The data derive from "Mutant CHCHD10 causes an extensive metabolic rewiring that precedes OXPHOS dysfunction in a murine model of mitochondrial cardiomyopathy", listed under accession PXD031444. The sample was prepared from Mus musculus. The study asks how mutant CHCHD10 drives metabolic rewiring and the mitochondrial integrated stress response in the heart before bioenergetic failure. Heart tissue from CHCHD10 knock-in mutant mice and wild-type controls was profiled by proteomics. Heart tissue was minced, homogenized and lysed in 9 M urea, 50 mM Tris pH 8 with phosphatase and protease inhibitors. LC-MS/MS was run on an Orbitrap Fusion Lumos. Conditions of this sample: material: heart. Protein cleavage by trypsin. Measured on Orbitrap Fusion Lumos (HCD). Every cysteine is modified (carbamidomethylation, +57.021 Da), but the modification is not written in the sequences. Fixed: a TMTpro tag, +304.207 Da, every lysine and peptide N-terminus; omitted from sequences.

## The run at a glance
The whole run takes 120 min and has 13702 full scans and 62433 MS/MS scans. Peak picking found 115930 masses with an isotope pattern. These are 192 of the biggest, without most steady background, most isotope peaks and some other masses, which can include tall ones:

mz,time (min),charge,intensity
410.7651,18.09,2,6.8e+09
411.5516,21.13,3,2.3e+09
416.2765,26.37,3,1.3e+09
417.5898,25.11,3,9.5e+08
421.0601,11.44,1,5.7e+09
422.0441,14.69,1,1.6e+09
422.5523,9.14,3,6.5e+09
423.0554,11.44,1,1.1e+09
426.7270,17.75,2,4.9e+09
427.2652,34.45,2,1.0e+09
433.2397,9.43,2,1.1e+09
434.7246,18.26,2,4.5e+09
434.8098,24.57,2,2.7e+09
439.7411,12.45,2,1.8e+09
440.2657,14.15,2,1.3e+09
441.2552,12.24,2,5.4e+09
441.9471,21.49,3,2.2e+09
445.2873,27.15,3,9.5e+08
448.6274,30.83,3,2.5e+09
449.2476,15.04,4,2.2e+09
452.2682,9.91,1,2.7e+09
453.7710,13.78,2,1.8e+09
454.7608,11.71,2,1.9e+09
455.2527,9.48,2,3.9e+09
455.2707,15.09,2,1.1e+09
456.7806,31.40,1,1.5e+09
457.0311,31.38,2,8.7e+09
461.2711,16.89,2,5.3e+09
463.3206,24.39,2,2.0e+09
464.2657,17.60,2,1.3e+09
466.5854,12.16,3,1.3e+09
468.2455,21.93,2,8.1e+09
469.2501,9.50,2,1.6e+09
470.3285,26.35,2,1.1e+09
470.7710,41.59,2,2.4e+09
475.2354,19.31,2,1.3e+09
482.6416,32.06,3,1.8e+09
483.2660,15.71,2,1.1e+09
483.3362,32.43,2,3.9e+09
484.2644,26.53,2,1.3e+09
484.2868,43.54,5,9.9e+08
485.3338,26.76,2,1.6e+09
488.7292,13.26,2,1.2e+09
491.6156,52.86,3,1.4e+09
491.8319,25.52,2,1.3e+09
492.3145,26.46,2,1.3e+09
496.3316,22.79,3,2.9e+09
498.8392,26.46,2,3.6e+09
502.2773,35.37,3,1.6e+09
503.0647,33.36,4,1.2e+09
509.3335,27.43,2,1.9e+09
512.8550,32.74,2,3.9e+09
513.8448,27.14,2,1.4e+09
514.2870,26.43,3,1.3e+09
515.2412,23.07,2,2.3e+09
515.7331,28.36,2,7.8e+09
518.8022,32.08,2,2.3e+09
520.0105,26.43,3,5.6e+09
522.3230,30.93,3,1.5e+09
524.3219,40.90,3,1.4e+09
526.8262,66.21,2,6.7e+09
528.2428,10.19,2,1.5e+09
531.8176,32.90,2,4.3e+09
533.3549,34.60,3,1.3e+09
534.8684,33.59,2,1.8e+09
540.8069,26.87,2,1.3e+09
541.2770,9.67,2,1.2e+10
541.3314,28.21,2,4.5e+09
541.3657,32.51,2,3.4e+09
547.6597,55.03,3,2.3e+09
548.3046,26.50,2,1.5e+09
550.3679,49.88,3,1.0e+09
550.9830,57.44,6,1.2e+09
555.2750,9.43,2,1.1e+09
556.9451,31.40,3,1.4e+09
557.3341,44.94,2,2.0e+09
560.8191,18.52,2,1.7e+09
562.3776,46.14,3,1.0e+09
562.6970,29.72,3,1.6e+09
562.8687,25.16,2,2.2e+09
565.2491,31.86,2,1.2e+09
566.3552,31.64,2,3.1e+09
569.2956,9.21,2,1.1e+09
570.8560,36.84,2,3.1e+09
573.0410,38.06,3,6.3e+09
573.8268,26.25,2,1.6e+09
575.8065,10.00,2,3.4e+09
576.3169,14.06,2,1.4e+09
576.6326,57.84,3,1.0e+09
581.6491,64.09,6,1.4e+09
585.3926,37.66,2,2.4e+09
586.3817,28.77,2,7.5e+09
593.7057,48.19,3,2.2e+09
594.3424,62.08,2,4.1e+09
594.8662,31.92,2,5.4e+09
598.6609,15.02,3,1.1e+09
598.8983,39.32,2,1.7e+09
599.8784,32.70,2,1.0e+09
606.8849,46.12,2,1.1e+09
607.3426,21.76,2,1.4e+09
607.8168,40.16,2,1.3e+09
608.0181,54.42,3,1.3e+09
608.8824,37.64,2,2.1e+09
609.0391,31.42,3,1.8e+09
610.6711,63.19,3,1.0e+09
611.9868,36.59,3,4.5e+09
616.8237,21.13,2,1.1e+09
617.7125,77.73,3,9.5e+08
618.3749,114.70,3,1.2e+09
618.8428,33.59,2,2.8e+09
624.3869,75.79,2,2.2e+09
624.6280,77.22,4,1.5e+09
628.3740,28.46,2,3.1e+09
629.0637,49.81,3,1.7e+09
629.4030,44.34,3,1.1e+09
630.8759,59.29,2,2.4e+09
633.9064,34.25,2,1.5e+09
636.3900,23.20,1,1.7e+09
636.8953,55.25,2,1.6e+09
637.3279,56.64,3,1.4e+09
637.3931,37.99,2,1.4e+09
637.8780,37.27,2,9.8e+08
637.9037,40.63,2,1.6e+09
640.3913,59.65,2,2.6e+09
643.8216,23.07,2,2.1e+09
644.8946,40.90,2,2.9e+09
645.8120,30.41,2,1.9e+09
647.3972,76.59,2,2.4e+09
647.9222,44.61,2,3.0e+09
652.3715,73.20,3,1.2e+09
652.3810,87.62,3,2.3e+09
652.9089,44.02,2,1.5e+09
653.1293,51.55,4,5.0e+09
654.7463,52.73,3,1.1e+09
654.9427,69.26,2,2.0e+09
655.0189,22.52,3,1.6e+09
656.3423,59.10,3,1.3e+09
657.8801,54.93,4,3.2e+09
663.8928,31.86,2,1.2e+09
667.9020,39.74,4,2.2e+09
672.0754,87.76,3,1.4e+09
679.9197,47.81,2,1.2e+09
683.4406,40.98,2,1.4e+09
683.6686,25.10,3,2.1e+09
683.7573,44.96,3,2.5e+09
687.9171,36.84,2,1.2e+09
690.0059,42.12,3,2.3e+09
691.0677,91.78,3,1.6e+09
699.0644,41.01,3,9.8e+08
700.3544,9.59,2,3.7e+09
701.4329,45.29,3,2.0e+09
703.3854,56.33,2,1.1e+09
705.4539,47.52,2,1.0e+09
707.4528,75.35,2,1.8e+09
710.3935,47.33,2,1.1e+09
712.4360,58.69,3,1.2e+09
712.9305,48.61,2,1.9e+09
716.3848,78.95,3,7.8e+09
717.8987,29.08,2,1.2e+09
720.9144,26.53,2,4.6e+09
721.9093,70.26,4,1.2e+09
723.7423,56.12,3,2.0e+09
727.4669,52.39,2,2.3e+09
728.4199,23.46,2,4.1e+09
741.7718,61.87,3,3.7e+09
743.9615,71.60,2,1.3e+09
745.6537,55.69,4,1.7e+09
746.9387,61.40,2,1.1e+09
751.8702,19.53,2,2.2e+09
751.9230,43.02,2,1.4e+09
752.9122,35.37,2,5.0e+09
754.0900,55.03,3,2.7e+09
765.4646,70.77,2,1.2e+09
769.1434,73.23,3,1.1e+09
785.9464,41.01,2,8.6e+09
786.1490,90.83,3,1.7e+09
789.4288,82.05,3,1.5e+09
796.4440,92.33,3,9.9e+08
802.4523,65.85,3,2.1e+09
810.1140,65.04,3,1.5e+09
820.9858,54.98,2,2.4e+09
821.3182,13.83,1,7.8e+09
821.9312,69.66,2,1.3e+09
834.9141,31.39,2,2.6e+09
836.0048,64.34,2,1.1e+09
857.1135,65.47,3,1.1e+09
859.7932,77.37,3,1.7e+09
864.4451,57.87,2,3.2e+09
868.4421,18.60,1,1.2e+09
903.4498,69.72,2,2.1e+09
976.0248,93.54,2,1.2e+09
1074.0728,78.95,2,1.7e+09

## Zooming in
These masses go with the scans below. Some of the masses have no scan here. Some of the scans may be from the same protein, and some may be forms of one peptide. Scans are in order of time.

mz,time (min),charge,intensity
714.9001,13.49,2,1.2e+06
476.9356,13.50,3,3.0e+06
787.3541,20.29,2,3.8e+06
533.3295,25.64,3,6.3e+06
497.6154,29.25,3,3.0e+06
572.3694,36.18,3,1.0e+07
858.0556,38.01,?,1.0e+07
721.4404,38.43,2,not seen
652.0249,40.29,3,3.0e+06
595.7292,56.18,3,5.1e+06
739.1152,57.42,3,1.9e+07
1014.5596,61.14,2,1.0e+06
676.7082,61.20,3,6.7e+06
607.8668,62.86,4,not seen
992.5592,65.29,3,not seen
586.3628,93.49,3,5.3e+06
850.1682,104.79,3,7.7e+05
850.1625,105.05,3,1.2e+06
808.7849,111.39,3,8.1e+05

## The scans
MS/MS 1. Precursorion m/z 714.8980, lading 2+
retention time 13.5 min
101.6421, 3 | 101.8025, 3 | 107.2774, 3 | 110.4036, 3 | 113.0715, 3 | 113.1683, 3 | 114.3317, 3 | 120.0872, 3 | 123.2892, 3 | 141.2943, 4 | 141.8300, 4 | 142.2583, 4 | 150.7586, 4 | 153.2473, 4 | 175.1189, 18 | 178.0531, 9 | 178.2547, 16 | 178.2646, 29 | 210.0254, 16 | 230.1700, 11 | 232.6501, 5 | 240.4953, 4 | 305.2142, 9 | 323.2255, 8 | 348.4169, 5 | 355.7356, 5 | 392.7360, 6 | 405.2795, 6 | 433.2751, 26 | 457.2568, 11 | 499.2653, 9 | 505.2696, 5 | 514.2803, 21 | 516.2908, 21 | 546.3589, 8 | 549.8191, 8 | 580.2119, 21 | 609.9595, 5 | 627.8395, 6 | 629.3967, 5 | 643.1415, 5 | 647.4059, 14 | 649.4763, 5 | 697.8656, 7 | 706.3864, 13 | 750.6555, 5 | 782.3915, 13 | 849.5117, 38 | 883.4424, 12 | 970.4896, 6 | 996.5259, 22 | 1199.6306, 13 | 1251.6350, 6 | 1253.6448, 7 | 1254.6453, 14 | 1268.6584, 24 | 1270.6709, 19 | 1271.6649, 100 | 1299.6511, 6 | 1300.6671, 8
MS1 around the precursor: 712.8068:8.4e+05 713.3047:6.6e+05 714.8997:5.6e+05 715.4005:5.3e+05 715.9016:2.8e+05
Peptide matches:
1. QLTHENVQR | 99%
Source protein: Splicing factor 3A subunit 3 (Sf3a3, Q9D554)
Peak labels:
* 433.2751 = b1
* 996.5259 = y8
* 516.2908 = y4
* 514.2803 = b6 2+
* 175.1189 = y1
* 647.4059 = b3
* 782.3915 = y6
* 706.3864 = p-NH3 2+
* 883.4424 = y7
* 457.2568 = b5 2+
* 305.2142 = cleaved tag
* 499.2653 = y4-NH3
* 546.3589 = b2
* 405.2795 = a1
* 627.8395 = b8 2+
* 392.7360 = b4 2+
* 629.3967 = b3-H2O
* 505.2696 = b6-H2O 2+

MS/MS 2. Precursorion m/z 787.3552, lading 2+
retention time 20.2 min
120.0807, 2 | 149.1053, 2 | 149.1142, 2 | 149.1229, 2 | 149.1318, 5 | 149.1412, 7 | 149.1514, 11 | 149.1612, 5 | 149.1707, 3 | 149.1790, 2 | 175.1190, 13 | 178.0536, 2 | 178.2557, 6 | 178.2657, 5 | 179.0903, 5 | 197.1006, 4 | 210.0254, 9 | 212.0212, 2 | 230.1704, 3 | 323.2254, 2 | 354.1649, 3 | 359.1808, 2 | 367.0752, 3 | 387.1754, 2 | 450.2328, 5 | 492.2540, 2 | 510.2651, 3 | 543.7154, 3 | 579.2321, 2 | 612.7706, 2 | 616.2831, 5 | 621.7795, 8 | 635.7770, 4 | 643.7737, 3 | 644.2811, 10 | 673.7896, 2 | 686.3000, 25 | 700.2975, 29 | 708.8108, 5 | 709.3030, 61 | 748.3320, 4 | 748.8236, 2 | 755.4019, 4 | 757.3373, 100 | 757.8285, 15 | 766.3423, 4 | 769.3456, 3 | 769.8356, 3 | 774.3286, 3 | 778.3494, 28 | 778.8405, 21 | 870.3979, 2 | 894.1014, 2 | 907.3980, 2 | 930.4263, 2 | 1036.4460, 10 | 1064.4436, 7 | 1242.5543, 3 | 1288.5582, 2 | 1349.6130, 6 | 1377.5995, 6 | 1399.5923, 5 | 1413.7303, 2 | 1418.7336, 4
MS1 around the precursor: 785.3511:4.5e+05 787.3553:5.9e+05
Peptide matches: not identified

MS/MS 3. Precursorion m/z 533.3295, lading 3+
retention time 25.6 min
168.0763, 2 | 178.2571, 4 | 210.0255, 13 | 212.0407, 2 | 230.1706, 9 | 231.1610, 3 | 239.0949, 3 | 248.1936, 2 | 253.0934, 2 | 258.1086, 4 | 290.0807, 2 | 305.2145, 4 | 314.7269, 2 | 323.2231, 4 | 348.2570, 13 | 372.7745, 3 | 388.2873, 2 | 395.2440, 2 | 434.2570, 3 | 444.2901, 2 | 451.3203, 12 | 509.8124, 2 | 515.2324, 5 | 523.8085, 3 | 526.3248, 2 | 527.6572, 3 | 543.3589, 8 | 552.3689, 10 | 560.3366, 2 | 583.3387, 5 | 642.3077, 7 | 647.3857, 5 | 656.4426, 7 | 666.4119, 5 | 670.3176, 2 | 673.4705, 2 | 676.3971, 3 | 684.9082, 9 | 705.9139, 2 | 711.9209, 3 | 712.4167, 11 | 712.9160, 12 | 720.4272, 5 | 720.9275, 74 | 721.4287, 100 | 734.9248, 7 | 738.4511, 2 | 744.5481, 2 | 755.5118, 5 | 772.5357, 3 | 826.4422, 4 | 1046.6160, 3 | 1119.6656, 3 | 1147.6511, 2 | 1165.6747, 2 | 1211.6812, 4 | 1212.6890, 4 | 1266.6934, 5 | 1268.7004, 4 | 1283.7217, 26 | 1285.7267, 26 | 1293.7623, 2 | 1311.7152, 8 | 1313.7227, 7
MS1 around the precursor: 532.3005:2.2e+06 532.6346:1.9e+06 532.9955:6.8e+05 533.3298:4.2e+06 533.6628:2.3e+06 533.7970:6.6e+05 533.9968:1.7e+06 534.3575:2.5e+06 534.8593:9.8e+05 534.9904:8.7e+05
Peptide matches:
1. RVIVCNTK | 99%
Source protein: Galectin-3 (Lgals3, P16110)
Peak labels:
* 451.3203 = y1
* 552.3689 = y2
* 543.3589 = b2-NH3
* 656.4426 = b3-NH3
* 755.5118 = b4-NH3
* 666.4119 = y3
* 305.2145 = cleaved tag
* 826.4422 = y4
* 1119.6656 = a7
* 527.6572 = p-NH3 3+
* 772.5357 = b4
* 1046.6160 = b6
* 523.8085 = b6 2+
* 231.1610 = b1 2+
* 560.3366 = y7-H2O 2+
* 1147.6511 = b7
* 673.4705 = b3

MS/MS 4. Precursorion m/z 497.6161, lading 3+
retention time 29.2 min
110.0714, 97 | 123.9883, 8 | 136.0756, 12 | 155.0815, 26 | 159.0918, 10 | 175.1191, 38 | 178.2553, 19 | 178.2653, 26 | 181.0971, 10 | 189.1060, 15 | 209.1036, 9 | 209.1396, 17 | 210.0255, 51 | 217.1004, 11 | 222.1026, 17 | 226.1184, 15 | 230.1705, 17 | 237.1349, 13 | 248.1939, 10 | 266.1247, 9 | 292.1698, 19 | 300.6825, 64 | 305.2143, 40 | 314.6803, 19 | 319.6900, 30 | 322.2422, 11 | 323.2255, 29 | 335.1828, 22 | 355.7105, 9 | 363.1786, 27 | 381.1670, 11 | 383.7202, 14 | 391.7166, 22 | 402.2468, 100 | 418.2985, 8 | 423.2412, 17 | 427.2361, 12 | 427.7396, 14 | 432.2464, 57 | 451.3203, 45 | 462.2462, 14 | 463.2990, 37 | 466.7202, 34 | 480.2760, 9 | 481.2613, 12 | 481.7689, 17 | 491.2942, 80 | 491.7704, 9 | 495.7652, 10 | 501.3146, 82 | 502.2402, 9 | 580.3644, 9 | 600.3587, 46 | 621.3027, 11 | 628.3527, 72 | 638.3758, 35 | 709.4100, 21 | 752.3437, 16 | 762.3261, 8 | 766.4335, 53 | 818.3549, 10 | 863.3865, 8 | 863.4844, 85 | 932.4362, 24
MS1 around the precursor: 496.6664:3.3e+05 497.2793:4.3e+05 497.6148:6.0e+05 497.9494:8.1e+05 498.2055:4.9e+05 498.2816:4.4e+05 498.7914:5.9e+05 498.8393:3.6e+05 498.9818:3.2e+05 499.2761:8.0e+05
Peptide matches:
1. WHPGAHVGLGR | 99%
Source protein: Large ribosomal subunit protein bL27m (Mrpl27, Q99N92)
Peak labels:
* 402.2468 = y4
* 110.0714 = H immonium
* 863.4844 = y9
* 501.3146 = y5
* 491.2942 = b1
* 628.3527 = b2
* 432.2464 = y9 2+
* 766.4335 = y8
* 600.3587 = a2
* 305.2143 = cleaved tag
* 175.1191 = y1
* 463.2990 = a1
* 638.3758 = y6
* 319.6900 = y6 2+
* 363.1786 = internal-HPGA
* 155.0815 = internal-PG
* 391.7166 = b4 2+
* 709.4100 = y7
* 314.6803 = b2 2+
* 209.1396 = internal-HV-CO
* 226.1184 = internal-PGA
* 383.7202 = y8 2+
* 462.2462 = internal-PGAHV
* 237.1349 = internal-HV
* 427.2361 = b5 2+
* 159.0918 = W immonium
* 495.7652 = b6 2+
* 209.1036 = internal-AH
* 266.1247 = internal-GAH

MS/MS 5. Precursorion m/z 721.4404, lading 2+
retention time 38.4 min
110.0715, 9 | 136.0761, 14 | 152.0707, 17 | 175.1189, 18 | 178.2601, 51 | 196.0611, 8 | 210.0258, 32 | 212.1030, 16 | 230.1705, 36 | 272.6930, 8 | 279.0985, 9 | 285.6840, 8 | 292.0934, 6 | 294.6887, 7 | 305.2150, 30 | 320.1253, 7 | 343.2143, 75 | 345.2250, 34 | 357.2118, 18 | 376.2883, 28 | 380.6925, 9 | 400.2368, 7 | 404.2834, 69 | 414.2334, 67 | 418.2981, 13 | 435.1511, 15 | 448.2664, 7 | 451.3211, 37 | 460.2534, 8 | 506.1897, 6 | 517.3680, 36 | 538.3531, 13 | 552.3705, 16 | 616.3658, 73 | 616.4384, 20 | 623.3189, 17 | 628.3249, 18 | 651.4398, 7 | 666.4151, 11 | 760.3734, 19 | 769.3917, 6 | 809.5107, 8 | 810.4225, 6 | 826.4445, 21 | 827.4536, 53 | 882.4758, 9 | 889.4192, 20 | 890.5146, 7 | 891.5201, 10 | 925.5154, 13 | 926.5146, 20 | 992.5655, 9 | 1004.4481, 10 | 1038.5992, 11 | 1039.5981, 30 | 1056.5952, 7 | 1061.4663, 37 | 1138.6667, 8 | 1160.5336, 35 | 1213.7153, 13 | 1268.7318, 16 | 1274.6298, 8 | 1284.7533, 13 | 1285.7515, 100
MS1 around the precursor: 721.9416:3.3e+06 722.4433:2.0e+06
Relative to scan 3, the neutral mass is about 156.10 Da lighter. Recurring here: that scan's y1, y2, y3 and y4. Moved by the same mass: that scan's b3 to 517.3680 (b2 here), b4 to 616.4384 (b3 here), b6 to 890.5146 (b5 here).
Peptide matches:
1. VIVCNTK | 99%
Source protein: Galectin-3 (Lgals3, P16110)
Peak labels:
* 404.2834 = b1
* 451.3211 = y1
* 517.3680 = b2
* 305.2150 = cleaved tag
* 376.2883 = a1
* 826.4445 = y4
* 616.4384 = b3
* 552.3705 = y2
* 925.5154 = y5
* 1038.5992 = y6
* 666.4151 = y3
* 890.5146 = b5

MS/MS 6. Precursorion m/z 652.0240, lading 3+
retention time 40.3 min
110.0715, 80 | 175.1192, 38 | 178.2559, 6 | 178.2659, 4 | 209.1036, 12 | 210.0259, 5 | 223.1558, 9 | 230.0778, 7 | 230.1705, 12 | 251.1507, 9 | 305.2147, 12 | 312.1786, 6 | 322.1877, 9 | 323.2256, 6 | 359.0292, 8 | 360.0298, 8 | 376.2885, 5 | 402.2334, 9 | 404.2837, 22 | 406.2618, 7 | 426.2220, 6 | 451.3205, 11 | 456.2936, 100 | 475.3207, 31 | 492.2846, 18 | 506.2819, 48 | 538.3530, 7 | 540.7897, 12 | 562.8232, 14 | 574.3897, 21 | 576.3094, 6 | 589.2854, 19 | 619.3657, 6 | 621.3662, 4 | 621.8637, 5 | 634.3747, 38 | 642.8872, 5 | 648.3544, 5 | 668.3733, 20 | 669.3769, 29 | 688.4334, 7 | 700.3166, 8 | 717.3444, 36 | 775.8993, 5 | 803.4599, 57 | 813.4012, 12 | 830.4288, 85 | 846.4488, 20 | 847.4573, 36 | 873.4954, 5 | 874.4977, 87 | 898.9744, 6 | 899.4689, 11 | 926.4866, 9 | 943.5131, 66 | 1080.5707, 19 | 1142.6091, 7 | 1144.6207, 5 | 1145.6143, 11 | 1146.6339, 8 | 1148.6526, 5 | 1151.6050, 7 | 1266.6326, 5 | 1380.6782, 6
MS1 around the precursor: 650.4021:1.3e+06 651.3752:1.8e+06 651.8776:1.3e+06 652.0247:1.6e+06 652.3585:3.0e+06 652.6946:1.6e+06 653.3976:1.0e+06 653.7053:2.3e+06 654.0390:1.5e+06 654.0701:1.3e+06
Peptide matches:
1. VAVNDAHLLQYNHR | 99%
Source protein: Galectin-3 (Lgals3, P16110)
Peak labels:
* 874.4977 = b6
* 830.4288 = y6
* 110.0715 = H immonium
* 943.5131 = y7
* 803.4599 = b5
* 506.2819 = b7 2+
* 175.1192 = y1
* 717.3444 = y5
* 475.3207 = b2
* 404.2837 = b1
* 574.3897 = b3
* 1080.5707 = y8
* 589.2854 = y4
* 562.8232 = b8 2+
* 540.7897 = y8 2+
* 209.1036 = internal-AH
* 305.2147 = cleaved tag
* 813.4012 = y6-NH3
* 223.1558 = internal-HL-CO
* 251.1507 = internal-HL
* 926.4866 = y7-NH3
* 322.1877 = internal-AHL
* 700.3166 = y5-NH3
* 688.4334 = b4
* 1151.6050 = y9
* 230.0778 = internal-ND
* 426.2220 = y3
* 312.1786 = y2
* 619.3657 = b9 2+
* 576.3094 = y9 2+
* 1380.6782 = y11
* 1266.6326 = y10
* 376.2885 = a1
* 775.8993 = y13 2+
Another precursor seems to contribute: TLDPDPAIR (2+), giving y4 456.2936, b3 634.3747, y6 668.3733, b5 846.4488

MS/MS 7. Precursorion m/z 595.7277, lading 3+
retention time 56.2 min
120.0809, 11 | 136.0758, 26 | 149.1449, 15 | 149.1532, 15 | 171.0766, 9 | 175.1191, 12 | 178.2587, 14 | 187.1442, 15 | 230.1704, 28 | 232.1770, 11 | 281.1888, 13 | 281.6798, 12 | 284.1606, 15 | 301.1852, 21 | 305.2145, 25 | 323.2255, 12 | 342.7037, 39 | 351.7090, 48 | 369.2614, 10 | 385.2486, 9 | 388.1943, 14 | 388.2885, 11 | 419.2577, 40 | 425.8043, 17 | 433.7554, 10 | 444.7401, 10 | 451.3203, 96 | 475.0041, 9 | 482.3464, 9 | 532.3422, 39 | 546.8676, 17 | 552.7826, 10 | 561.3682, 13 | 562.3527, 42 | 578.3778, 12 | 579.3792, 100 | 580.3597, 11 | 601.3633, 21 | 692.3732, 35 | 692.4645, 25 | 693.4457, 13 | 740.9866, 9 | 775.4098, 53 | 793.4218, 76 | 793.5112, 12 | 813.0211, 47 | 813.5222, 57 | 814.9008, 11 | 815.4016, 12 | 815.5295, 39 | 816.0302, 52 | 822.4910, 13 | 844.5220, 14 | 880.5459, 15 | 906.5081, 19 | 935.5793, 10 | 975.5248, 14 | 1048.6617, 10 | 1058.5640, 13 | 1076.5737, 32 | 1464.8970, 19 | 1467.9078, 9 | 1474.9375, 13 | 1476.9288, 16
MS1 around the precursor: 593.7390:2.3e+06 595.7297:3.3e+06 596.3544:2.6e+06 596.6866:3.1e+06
Peptide matches:
1. KIIELEK | 50%
2. KLLELEK | 50%
Leucine and isoleucine cannot be told apart here.
Source protein: CAP-Gly domain-containing linker protein 1 (Clip1, Q922J3) (or a close relative)
Peak labels (first sequence):
* 451.3203 = y1
* 562.3527 = y2-H2O
* 305.2145 = cleaved tag
* 546.8676 = b4 2+
* 425.8043 = b2 2+
* 693.4457 = y3
* 822.4910 = y4
* 281.6798 = y2-H2O 2+
* 580.3597 = y2
* 935.5793 = y5
* 369.2614 = b1 2+
* 1048.6617 = y6
* 482.3464 = b3 2+
Another precursor seems to contribute: NICTLSTIQK (3+), giving b2 532.3422, y2 579.3792, b3 692.3732, y3 692.4645, b4 793.4218, y4 793.5112, y5 880.5459, b5 906.5081

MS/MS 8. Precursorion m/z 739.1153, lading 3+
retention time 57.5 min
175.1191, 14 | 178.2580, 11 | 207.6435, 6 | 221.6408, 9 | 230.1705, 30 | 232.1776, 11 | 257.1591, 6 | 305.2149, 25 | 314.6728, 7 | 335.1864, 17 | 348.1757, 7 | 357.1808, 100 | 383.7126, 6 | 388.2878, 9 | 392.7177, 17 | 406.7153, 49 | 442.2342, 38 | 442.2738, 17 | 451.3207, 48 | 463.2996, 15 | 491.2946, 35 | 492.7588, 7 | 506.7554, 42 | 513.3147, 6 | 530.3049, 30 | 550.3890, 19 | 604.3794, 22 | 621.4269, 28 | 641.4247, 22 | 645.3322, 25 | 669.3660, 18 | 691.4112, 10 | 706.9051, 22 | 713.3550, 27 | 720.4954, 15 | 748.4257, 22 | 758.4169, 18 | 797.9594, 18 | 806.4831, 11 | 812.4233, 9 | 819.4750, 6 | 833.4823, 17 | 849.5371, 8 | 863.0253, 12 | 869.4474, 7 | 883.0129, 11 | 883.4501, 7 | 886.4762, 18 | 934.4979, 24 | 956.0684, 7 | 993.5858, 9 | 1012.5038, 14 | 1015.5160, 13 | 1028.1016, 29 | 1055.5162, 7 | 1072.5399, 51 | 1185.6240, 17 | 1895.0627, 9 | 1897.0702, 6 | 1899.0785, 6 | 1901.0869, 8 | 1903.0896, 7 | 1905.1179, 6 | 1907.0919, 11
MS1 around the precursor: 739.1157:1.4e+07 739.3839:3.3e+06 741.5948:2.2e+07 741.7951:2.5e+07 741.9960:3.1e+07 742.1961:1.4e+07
Peptide matches:
1. WISQDKEVAVK | 99%
Source protein: Isoform ZAKbeta of Mitogen-activated protein kinase kinase kinase 20 (Map3k20, Q9ESL4-2) (or a close relative)
Peak labels:
* 451.3207 = y1
* 491.2946 = b1
* 621.4269 = y3
* 305.2149 = cleaved tag
* 934.4979 = b5
* 604.3794 = b2
* 641.4247 = y6 2+
* 748.4257 = b7 2+
* 550.3890 = y2
* 797.9594 = b8 2+
* 833.4823 = b9 2+
* 463.2996 = a1
* 720.4954 = y4
* 863.0253 = y10 2+
* 883.0129 = b10 2+
* 806.4831 = y9 2+
* 691.4112 = b3
* 849.5371 = y5
* 819.4750 = b4

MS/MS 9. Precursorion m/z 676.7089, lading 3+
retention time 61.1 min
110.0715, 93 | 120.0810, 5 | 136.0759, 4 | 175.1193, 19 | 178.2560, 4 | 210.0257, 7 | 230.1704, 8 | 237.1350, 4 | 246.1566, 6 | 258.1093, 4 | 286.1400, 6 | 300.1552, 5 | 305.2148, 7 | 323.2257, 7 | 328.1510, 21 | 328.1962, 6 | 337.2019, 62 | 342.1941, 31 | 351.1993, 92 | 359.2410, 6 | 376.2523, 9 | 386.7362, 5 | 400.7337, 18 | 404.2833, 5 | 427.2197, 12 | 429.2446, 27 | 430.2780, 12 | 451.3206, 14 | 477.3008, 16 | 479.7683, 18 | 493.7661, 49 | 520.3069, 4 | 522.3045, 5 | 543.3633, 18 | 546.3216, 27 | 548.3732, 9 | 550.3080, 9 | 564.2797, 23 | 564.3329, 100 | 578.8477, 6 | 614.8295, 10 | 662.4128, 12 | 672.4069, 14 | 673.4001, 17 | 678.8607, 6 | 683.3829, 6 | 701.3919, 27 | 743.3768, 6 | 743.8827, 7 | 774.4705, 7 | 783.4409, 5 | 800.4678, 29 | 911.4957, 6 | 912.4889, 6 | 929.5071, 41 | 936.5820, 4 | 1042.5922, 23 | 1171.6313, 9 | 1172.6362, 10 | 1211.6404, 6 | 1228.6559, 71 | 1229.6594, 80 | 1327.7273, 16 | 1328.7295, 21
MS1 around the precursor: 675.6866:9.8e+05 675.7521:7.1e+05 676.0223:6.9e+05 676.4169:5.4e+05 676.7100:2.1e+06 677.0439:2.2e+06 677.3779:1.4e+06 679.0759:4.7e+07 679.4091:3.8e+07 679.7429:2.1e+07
Peptide matches:
1. ATSHVGEIEQELALAR | 99%
Source protein: CAP-Gly domain-containing linker protein 1 (Clip1, Q922J3)
Peak labels:
* 564.3329 = b3
* 110.0715 = H immonium
* 351.1993 = b4 2+
* 1229.6594 = b9 M+1
* 1228.6559 = b9
* 493.7661 = b7 2+
* 929.5071 = y8
* 342.1941 = b4-H2O 2+
* 800.4678 = b5
* 546.3216 = b3-H2O
* 429.2446 = b6 2+
* 701.3919 = b4
* 1042.5922 = y9
* 1328.7295 = y12 M+1
* 175.1193 = y1
* 400.7337 = b5 2+
* 543.3633 = y5
* 673.4001 = a4
* 1327.7273 = y12
* 477.3008 = b2
* 672.4069 = y6
* 430.2780 = y4
* 1172.6362 = y10 M+1
* 614.8295 = b9 2+
* 1171.6313 = y10
* 550.3080 = b8 2+
* 376.2523 = b1
* 743.8827 = b11 2+ M+1
* 305.2148 = cleaved tag
* 359.2410 = y3
* 743.3768 = b11 2+
* 683.3829 = b4-H2O
* 1211.6404 = y11-NH3
* 678.8607 = b10 2+
* 328.1962 = y6-NH3 2+
* 912.4889 = y8-NH3
* 911.4957 = y8-H2O
* 286.1400 = internal-VGE
* 246.1566 = y2
* 300.1552 = internal-GEI
* 783.4409 = y7-NH3
* 237.1350 = internal-HV
* 258.1093 = internal-EQ

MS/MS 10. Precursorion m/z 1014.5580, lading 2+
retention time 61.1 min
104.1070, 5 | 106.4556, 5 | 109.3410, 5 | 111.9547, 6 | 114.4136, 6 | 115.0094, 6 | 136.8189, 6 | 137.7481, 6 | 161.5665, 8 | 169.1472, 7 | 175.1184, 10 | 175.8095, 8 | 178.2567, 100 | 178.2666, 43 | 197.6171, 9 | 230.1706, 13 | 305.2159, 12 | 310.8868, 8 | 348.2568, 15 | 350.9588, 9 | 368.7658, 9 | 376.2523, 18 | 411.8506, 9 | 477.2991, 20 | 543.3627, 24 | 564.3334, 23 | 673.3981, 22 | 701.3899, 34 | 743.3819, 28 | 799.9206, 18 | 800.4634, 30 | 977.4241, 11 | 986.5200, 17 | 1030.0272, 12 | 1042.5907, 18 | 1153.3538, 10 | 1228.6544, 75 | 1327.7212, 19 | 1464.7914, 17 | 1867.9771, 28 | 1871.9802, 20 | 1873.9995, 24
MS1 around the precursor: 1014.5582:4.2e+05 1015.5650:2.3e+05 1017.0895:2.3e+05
The same neutral mass as scan 9, in a different charge state and at about the same time. The peaks in common include scan 9's b4, b5, b9, b11 2+, y1, y5, y9 and y12.
Peptide matches:
1. ATSHVGEIEQELALAR | 99%
Source protein: CAP-Gly domain-containing linker protein 1 (Clip1, Q922J3)
Peak labels:
* 1228.6544 = b9
* 701.3899 = b4
* 800.4634 = b5
* 743.3819 = b11 2+
* 543.3627 = y5
* 564.3334 = b3
* 673.3981 = a4
* 477.2991 = b2
* 1327.7212 = y12
* 376.2523 = b1
* 1042.5907 = y9
* 799.9206 = b12 2+
* 1464.7914 = y13
* 986.5200 = b7
* 348.2568 = a1
* 305.2159 = cleaved tag
* 175.1184 = y1

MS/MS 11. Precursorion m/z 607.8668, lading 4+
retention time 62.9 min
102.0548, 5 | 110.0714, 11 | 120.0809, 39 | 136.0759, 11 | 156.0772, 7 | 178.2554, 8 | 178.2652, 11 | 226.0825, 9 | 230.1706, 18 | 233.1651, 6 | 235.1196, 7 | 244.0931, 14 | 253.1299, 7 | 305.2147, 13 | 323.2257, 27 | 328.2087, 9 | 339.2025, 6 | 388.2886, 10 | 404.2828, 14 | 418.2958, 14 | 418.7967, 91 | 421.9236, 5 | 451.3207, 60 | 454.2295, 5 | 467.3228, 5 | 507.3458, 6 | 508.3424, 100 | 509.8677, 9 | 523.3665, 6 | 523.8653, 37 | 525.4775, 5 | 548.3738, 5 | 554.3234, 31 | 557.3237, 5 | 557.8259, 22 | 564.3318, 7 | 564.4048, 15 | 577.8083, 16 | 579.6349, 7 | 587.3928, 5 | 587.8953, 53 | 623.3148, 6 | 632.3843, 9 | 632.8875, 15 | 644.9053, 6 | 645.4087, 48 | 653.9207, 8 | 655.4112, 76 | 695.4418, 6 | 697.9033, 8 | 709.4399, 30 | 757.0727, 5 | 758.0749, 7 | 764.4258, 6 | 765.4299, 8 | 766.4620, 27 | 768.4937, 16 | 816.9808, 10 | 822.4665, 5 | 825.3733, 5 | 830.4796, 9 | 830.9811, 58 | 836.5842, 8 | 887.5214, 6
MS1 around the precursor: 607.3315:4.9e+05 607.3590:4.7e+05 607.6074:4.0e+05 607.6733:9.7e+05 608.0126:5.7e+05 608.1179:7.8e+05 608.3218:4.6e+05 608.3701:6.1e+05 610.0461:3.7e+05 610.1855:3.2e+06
Peptide matches:
1. VKPLQDQNELFGK | 99%
Source protein: Splicing factor 3A subunit 3 (Sf3a3, Q9D554)
Peak labels:
* 508.3424 = y2
* 418.7967 = b2 2+
* 655.4112 = y3
* 451.3207 = y1
* 830.9811 = b9 2+
* 587.8953 = b5 2+
* 645.4087 = b6 2+
* 120.0809 = F immonium
* 523.8653 = b4 2+
* 709.4399 = b7 2+
* 766.4620 = b8 2+
* 768.4937 = y4
* 244.0931 = internal-QD
* 404.2828 = b1
* 305.2147 = cleaved tag
* 328.2087 = y3 2+
* 836.5842 = b2
* 339.2025 = internal-PLQ
* 887.5214 = b10 2+
* 454.2295 = internal-PLQD
* 822.4665 = b9-NH3 2+
* 102.0548 = E immonium
* 467.3228 = b3 2+

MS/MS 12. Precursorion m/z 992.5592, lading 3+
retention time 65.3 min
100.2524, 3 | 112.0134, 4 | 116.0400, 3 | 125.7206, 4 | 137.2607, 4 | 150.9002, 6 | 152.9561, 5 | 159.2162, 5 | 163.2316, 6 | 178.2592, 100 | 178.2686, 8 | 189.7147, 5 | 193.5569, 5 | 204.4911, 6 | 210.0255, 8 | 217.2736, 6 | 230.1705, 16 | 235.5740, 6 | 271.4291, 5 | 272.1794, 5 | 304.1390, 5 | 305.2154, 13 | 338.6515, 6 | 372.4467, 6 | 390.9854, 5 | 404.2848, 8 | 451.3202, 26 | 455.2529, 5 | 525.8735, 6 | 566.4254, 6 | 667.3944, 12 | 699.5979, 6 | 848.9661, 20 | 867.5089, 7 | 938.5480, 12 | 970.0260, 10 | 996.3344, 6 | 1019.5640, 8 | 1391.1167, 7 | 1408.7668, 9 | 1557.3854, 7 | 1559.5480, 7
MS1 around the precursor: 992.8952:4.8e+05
Peptide matches:
1. VEEESITKGDLEVATVSEK | 90%
Source protein: CAP-Gly domain-containing linker protein 1 (Clip1, Q922J3)
Peak labels:
* 451.3202 = y1
* 848.9661 = b10 2+
* 305.2154 = cleaved tag
* 938.5480 = y6
* 667.3944 = y3
* 970.0260 = b12 2+
* 404.2848 = b1
* 1019.5640 = b13 2+
* 867.5089 = y5

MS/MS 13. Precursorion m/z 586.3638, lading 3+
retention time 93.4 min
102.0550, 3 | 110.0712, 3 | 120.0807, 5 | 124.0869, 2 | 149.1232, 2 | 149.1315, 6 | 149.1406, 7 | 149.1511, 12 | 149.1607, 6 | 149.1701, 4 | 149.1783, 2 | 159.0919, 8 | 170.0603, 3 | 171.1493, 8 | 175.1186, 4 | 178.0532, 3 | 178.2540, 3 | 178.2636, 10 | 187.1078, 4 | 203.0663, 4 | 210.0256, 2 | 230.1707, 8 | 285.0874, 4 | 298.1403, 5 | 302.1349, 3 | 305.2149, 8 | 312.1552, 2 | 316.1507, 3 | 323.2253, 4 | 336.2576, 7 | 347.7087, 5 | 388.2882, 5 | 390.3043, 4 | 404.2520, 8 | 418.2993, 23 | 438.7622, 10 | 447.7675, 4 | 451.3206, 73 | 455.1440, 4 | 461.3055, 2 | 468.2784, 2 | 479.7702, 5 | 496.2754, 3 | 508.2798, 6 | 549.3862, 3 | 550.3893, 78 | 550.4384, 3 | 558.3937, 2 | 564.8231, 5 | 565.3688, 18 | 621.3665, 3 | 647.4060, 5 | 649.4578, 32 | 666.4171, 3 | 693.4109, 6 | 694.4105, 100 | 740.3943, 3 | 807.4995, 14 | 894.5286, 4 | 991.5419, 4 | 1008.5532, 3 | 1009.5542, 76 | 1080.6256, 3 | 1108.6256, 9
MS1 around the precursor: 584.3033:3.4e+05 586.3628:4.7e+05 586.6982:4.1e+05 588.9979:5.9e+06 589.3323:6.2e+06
Peptide matches:
1. LFEISDVVVK | 99%
Source protein: Phenylalanine--tRNA ligase beta subunit (Farsb, Q9WUA2)
Peak labels:
* 694.4105 = b3
* 550.3893 = y2
* 1009.5542 = b6
* 451.3206 = y1
* 649.4578 = y3
* 418.2993 = b1
* 565.3688 = b2
* 807.4995 = b4
* 1108.6256 = b7
* 305.2149 = cleaved tag
* 120.0807 = F immonium
* 298.1403 = internal-ISD-H2O
* 390.3043 = a1
* 203.0663 = internal-SD
* 894.5286 = b5
* 991.5419 = b6-H2O
* 666.4171 = a3
* 102.0550 = E immonium
* 1080.6256 = a7
* 316.1507 = internal-ISD
* 302.1349 = internal-SDV

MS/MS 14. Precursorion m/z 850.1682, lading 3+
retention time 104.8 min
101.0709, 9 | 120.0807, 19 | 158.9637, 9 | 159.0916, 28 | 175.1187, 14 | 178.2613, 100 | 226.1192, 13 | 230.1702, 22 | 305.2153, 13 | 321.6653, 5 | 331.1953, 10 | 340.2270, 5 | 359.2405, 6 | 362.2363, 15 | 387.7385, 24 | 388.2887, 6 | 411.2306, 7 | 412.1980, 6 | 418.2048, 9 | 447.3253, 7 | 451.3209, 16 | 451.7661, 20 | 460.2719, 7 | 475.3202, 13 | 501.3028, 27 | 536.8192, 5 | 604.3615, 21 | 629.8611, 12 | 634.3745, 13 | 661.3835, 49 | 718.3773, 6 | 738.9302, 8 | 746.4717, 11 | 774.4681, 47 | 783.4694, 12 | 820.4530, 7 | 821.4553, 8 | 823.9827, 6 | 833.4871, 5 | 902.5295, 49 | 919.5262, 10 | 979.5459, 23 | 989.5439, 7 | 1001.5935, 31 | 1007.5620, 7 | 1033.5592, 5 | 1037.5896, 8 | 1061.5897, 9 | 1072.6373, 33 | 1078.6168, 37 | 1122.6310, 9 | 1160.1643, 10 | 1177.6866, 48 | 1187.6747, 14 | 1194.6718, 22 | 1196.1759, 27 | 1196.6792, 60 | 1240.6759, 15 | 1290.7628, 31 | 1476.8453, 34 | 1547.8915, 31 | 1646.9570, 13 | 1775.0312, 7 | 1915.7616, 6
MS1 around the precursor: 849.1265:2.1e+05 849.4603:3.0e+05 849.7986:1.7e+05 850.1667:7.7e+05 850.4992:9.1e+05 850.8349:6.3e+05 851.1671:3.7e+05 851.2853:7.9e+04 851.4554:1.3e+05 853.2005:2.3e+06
Peptide matches:
1. GLEGLQVAWLVVEKNER | 99%
Source protein: Isoform ZAKbeta of Mitogen-activated protein kinase kinase kinase 20 (Map3k20, Q9ESL4-2) (or a close relative)
Peak labels:
* 902.5295 = b6
* 661.3835 = b4
* 1177.6866 = y7
* 774.4681 = b5
* 1078.6168 = y6
* 1476.8453 = y9
* 1072.6373 = b8
* 1001.5935 = b7
* 1547.8915 = y10
* 1290.7628 = y8
* 159.0916 = W immonium
* 979.5459 = y5
* 604.3615 = b3
* 362.2363 = b1
* 1187.6747 = b16 2+
* 175.1187 = y1
* 1646.9570 = y11
* 475.3202 = b2
* 305.2153 = cleaved tag
* 746.4717 = a5
* 1061.5897 = y6-NH3
* 418.2048 = y3
* 101.0709 = Q immonium
* 738.9302 = y9 2+
* 1037.5896 = y15 2+
* 447.3253 = a2
* 1775.0312 = y12
* 823.9827 = y11 2+
* 833.4871 = y4-NH3

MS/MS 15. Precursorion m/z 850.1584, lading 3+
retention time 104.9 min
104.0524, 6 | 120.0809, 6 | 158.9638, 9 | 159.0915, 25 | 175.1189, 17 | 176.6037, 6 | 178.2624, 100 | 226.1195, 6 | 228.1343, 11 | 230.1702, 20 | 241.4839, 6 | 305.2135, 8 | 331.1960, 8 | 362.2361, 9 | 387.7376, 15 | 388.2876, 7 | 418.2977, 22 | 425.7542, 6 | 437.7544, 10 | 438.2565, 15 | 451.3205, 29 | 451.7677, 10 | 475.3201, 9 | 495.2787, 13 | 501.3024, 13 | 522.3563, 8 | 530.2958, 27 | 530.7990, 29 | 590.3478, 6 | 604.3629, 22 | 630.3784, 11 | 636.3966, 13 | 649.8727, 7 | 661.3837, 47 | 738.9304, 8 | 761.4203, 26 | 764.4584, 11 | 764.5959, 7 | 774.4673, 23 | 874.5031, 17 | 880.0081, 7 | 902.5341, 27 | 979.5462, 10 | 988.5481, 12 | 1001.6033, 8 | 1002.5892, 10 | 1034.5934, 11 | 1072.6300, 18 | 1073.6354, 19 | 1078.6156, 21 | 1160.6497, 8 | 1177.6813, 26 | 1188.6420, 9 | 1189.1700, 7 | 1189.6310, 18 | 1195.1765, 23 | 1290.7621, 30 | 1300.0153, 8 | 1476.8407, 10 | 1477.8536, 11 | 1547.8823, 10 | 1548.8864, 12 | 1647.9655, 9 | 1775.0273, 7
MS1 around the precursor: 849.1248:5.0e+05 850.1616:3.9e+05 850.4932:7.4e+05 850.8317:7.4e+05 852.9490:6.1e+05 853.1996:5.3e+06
Same precursor as scan 14 and at about the same time. Shared peaks include that scan's y5, y6, y7, y8, y9, y9 2+, y10 and y12.
Peptide matches:
1. GLEGLQVAWLVVEKNER | 90%
Source protein: Isoform ZAKbeta of Mitogen-activated protein kinase kinase kinase 20 (Map3k20, Q9ESL4-2) (or a close relative)
Peak labels:
* 661.3837 = b4
* 1290.7621 = y8
* 530.7990 = y6-H2O 2+
* 902.5341 = b6
* 1177.6813 = y7
* 159.0915 = W immonium
* 774.4673 = b5
* 604.3629 = b3
* 1078.6156 = y6
* 1073.6354 = b8 M+1
* 1072.6300 = b8
* 175.1189 = y1
* 1548.8864 = y10 M+1
* 1477.8536 = y9 M+1
* 1547.8823 = y10
* 979.5462 = y5
* 1476.8407 = y9
* 362.2361 = b1
* 475.3201 = b2
* 305.2135 = cleaved tag
* 1160.6497 = y7-NH3
* 738.9304 = y9 2+
* 1001.6033 = b7
* 1775.0273 = y12
* 425.7542 = y4 2+
Another precursor seems to contribute: LPDMLNAEIVLGNVQNAK (3+), giving y1 451.3205, y2 522.3563, b3 630.3784, y3 636.3966, b4 761.4203, y4 764.4584, b5 874.5031, b6 988.5481, y7 1034.5934

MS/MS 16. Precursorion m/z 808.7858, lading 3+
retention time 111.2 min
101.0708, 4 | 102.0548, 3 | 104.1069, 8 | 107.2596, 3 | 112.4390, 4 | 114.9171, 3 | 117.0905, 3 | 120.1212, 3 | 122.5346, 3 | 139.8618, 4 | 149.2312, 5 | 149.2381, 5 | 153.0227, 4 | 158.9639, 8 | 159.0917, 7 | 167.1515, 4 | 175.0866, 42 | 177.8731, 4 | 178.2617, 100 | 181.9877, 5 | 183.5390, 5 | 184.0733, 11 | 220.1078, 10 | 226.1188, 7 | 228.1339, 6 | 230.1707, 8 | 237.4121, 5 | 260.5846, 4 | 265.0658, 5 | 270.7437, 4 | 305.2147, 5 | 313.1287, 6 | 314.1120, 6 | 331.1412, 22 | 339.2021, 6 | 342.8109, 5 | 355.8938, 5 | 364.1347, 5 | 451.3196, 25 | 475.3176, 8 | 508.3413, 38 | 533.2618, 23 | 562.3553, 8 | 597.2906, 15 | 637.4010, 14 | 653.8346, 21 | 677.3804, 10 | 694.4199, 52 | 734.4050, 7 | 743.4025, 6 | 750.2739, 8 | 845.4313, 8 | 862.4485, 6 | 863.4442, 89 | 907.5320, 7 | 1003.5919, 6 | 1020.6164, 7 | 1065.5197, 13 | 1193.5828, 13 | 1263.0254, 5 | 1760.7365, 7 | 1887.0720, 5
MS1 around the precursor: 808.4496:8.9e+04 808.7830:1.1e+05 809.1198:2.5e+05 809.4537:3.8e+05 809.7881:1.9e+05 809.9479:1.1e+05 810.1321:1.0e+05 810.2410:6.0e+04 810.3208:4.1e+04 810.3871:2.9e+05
Peptide matches:
1. GLSDGEWQQVLNVWGK | 90%
Source protein: Myoglobin (MB, P68082, Equus caballus), a common contaminant
Peak labels:
* 863.4442 = b6
* 694.4199 = y3
* 508.3413 = y2
* 451.3196 = y1
* 677.3804 = b4
* 475.3176 = b2
* 845.4313 = b6-H2O
* 562.3553 = b3
* 1020.6164 = y6
* 734.4050 = b5
* 159.0917 = W immonium
* 907.5320 = y5
* 339.2021 = y3-NH3 2+
* 1003.5919 = y6-NH3
* 305.2147 = cleaved tag
* 101.0708 = Q immonium
* 102.0548 = E immonium

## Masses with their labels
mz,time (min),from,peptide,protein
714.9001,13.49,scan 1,QLTHENVQR,Sf3a3
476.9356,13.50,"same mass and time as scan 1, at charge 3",QLTHENVQR,Sf3a3
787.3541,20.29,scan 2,no label,-
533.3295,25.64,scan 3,RVIVCNTK,Lgals3
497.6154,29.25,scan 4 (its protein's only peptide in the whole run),WHPGAHVGLGR,Mrpl27 (rests on one peptide)
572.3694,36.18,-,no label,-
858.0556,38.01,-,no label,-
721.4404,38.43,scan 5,VIVCNTK,Lgals3
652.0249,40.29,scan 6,VAVNDAHLLQYNHR,Lgals3
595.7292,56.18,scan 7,KIIELEK (I or L uncertain),Clip1 (or a close relative)
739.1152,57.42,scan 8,WISQDKEVAVK,Map3k20 (or a close relative)
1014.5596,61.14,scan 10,ATSHVGEIEQELALAR,Clip1
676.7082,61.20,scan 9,ATSHVGEIEQELALAR,Clip1
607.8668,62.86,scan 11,VKPLQDQNELFGK,Sf3a3
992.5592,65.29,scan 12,VEEESITKGDLEVATVSEK,Clip1
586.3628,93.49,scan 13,LFEISDVVVK,Farsb
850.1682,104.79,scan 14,GLEGLQVAWLVVEKNER,Map3k20 (or a close relative)
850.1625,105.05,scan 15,GLEGLQVAWLVVEKNER,Map3k20 (or a close relative)
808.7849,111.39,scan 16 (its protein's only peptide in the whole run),GLSDGEWQQVLNVWGK,"MB of Equus caballus, a contaminant (rests on one peptide)"

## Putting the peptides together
- Scans 1 and 11: 2 peptides of Splicing factor 3A subunit 3 (Sf3a3, Q9D554). These scans cover residues 200-212 and 339-347 of its 501 residues.
- Scans 3, 5 and 6: 3 peptides of Galectin-3 (Lgals3, P16110). These scans cover residues 183-190 and 225-238 of its 264 residues.
- Scans 7, 9, 10 and 12: 3 peptides of CAP-Gly domain-containing linker protein 1 (Clip1, Q922J3). These scans cover residues 380-395, 444-462 and 960-966 of its 1391 residues. 1 of the peptides could also come from a close relative.
- Scans 8, 14 and 15: 2 peptides of Isoform ZAKbeta of Mitogen-activated protein kinase kinase kinase 20 (Map3k20, Q9ESL4-2). These scans cover residues 35-45 and 208-224 of its 454 residues. Each could also come from a close relative.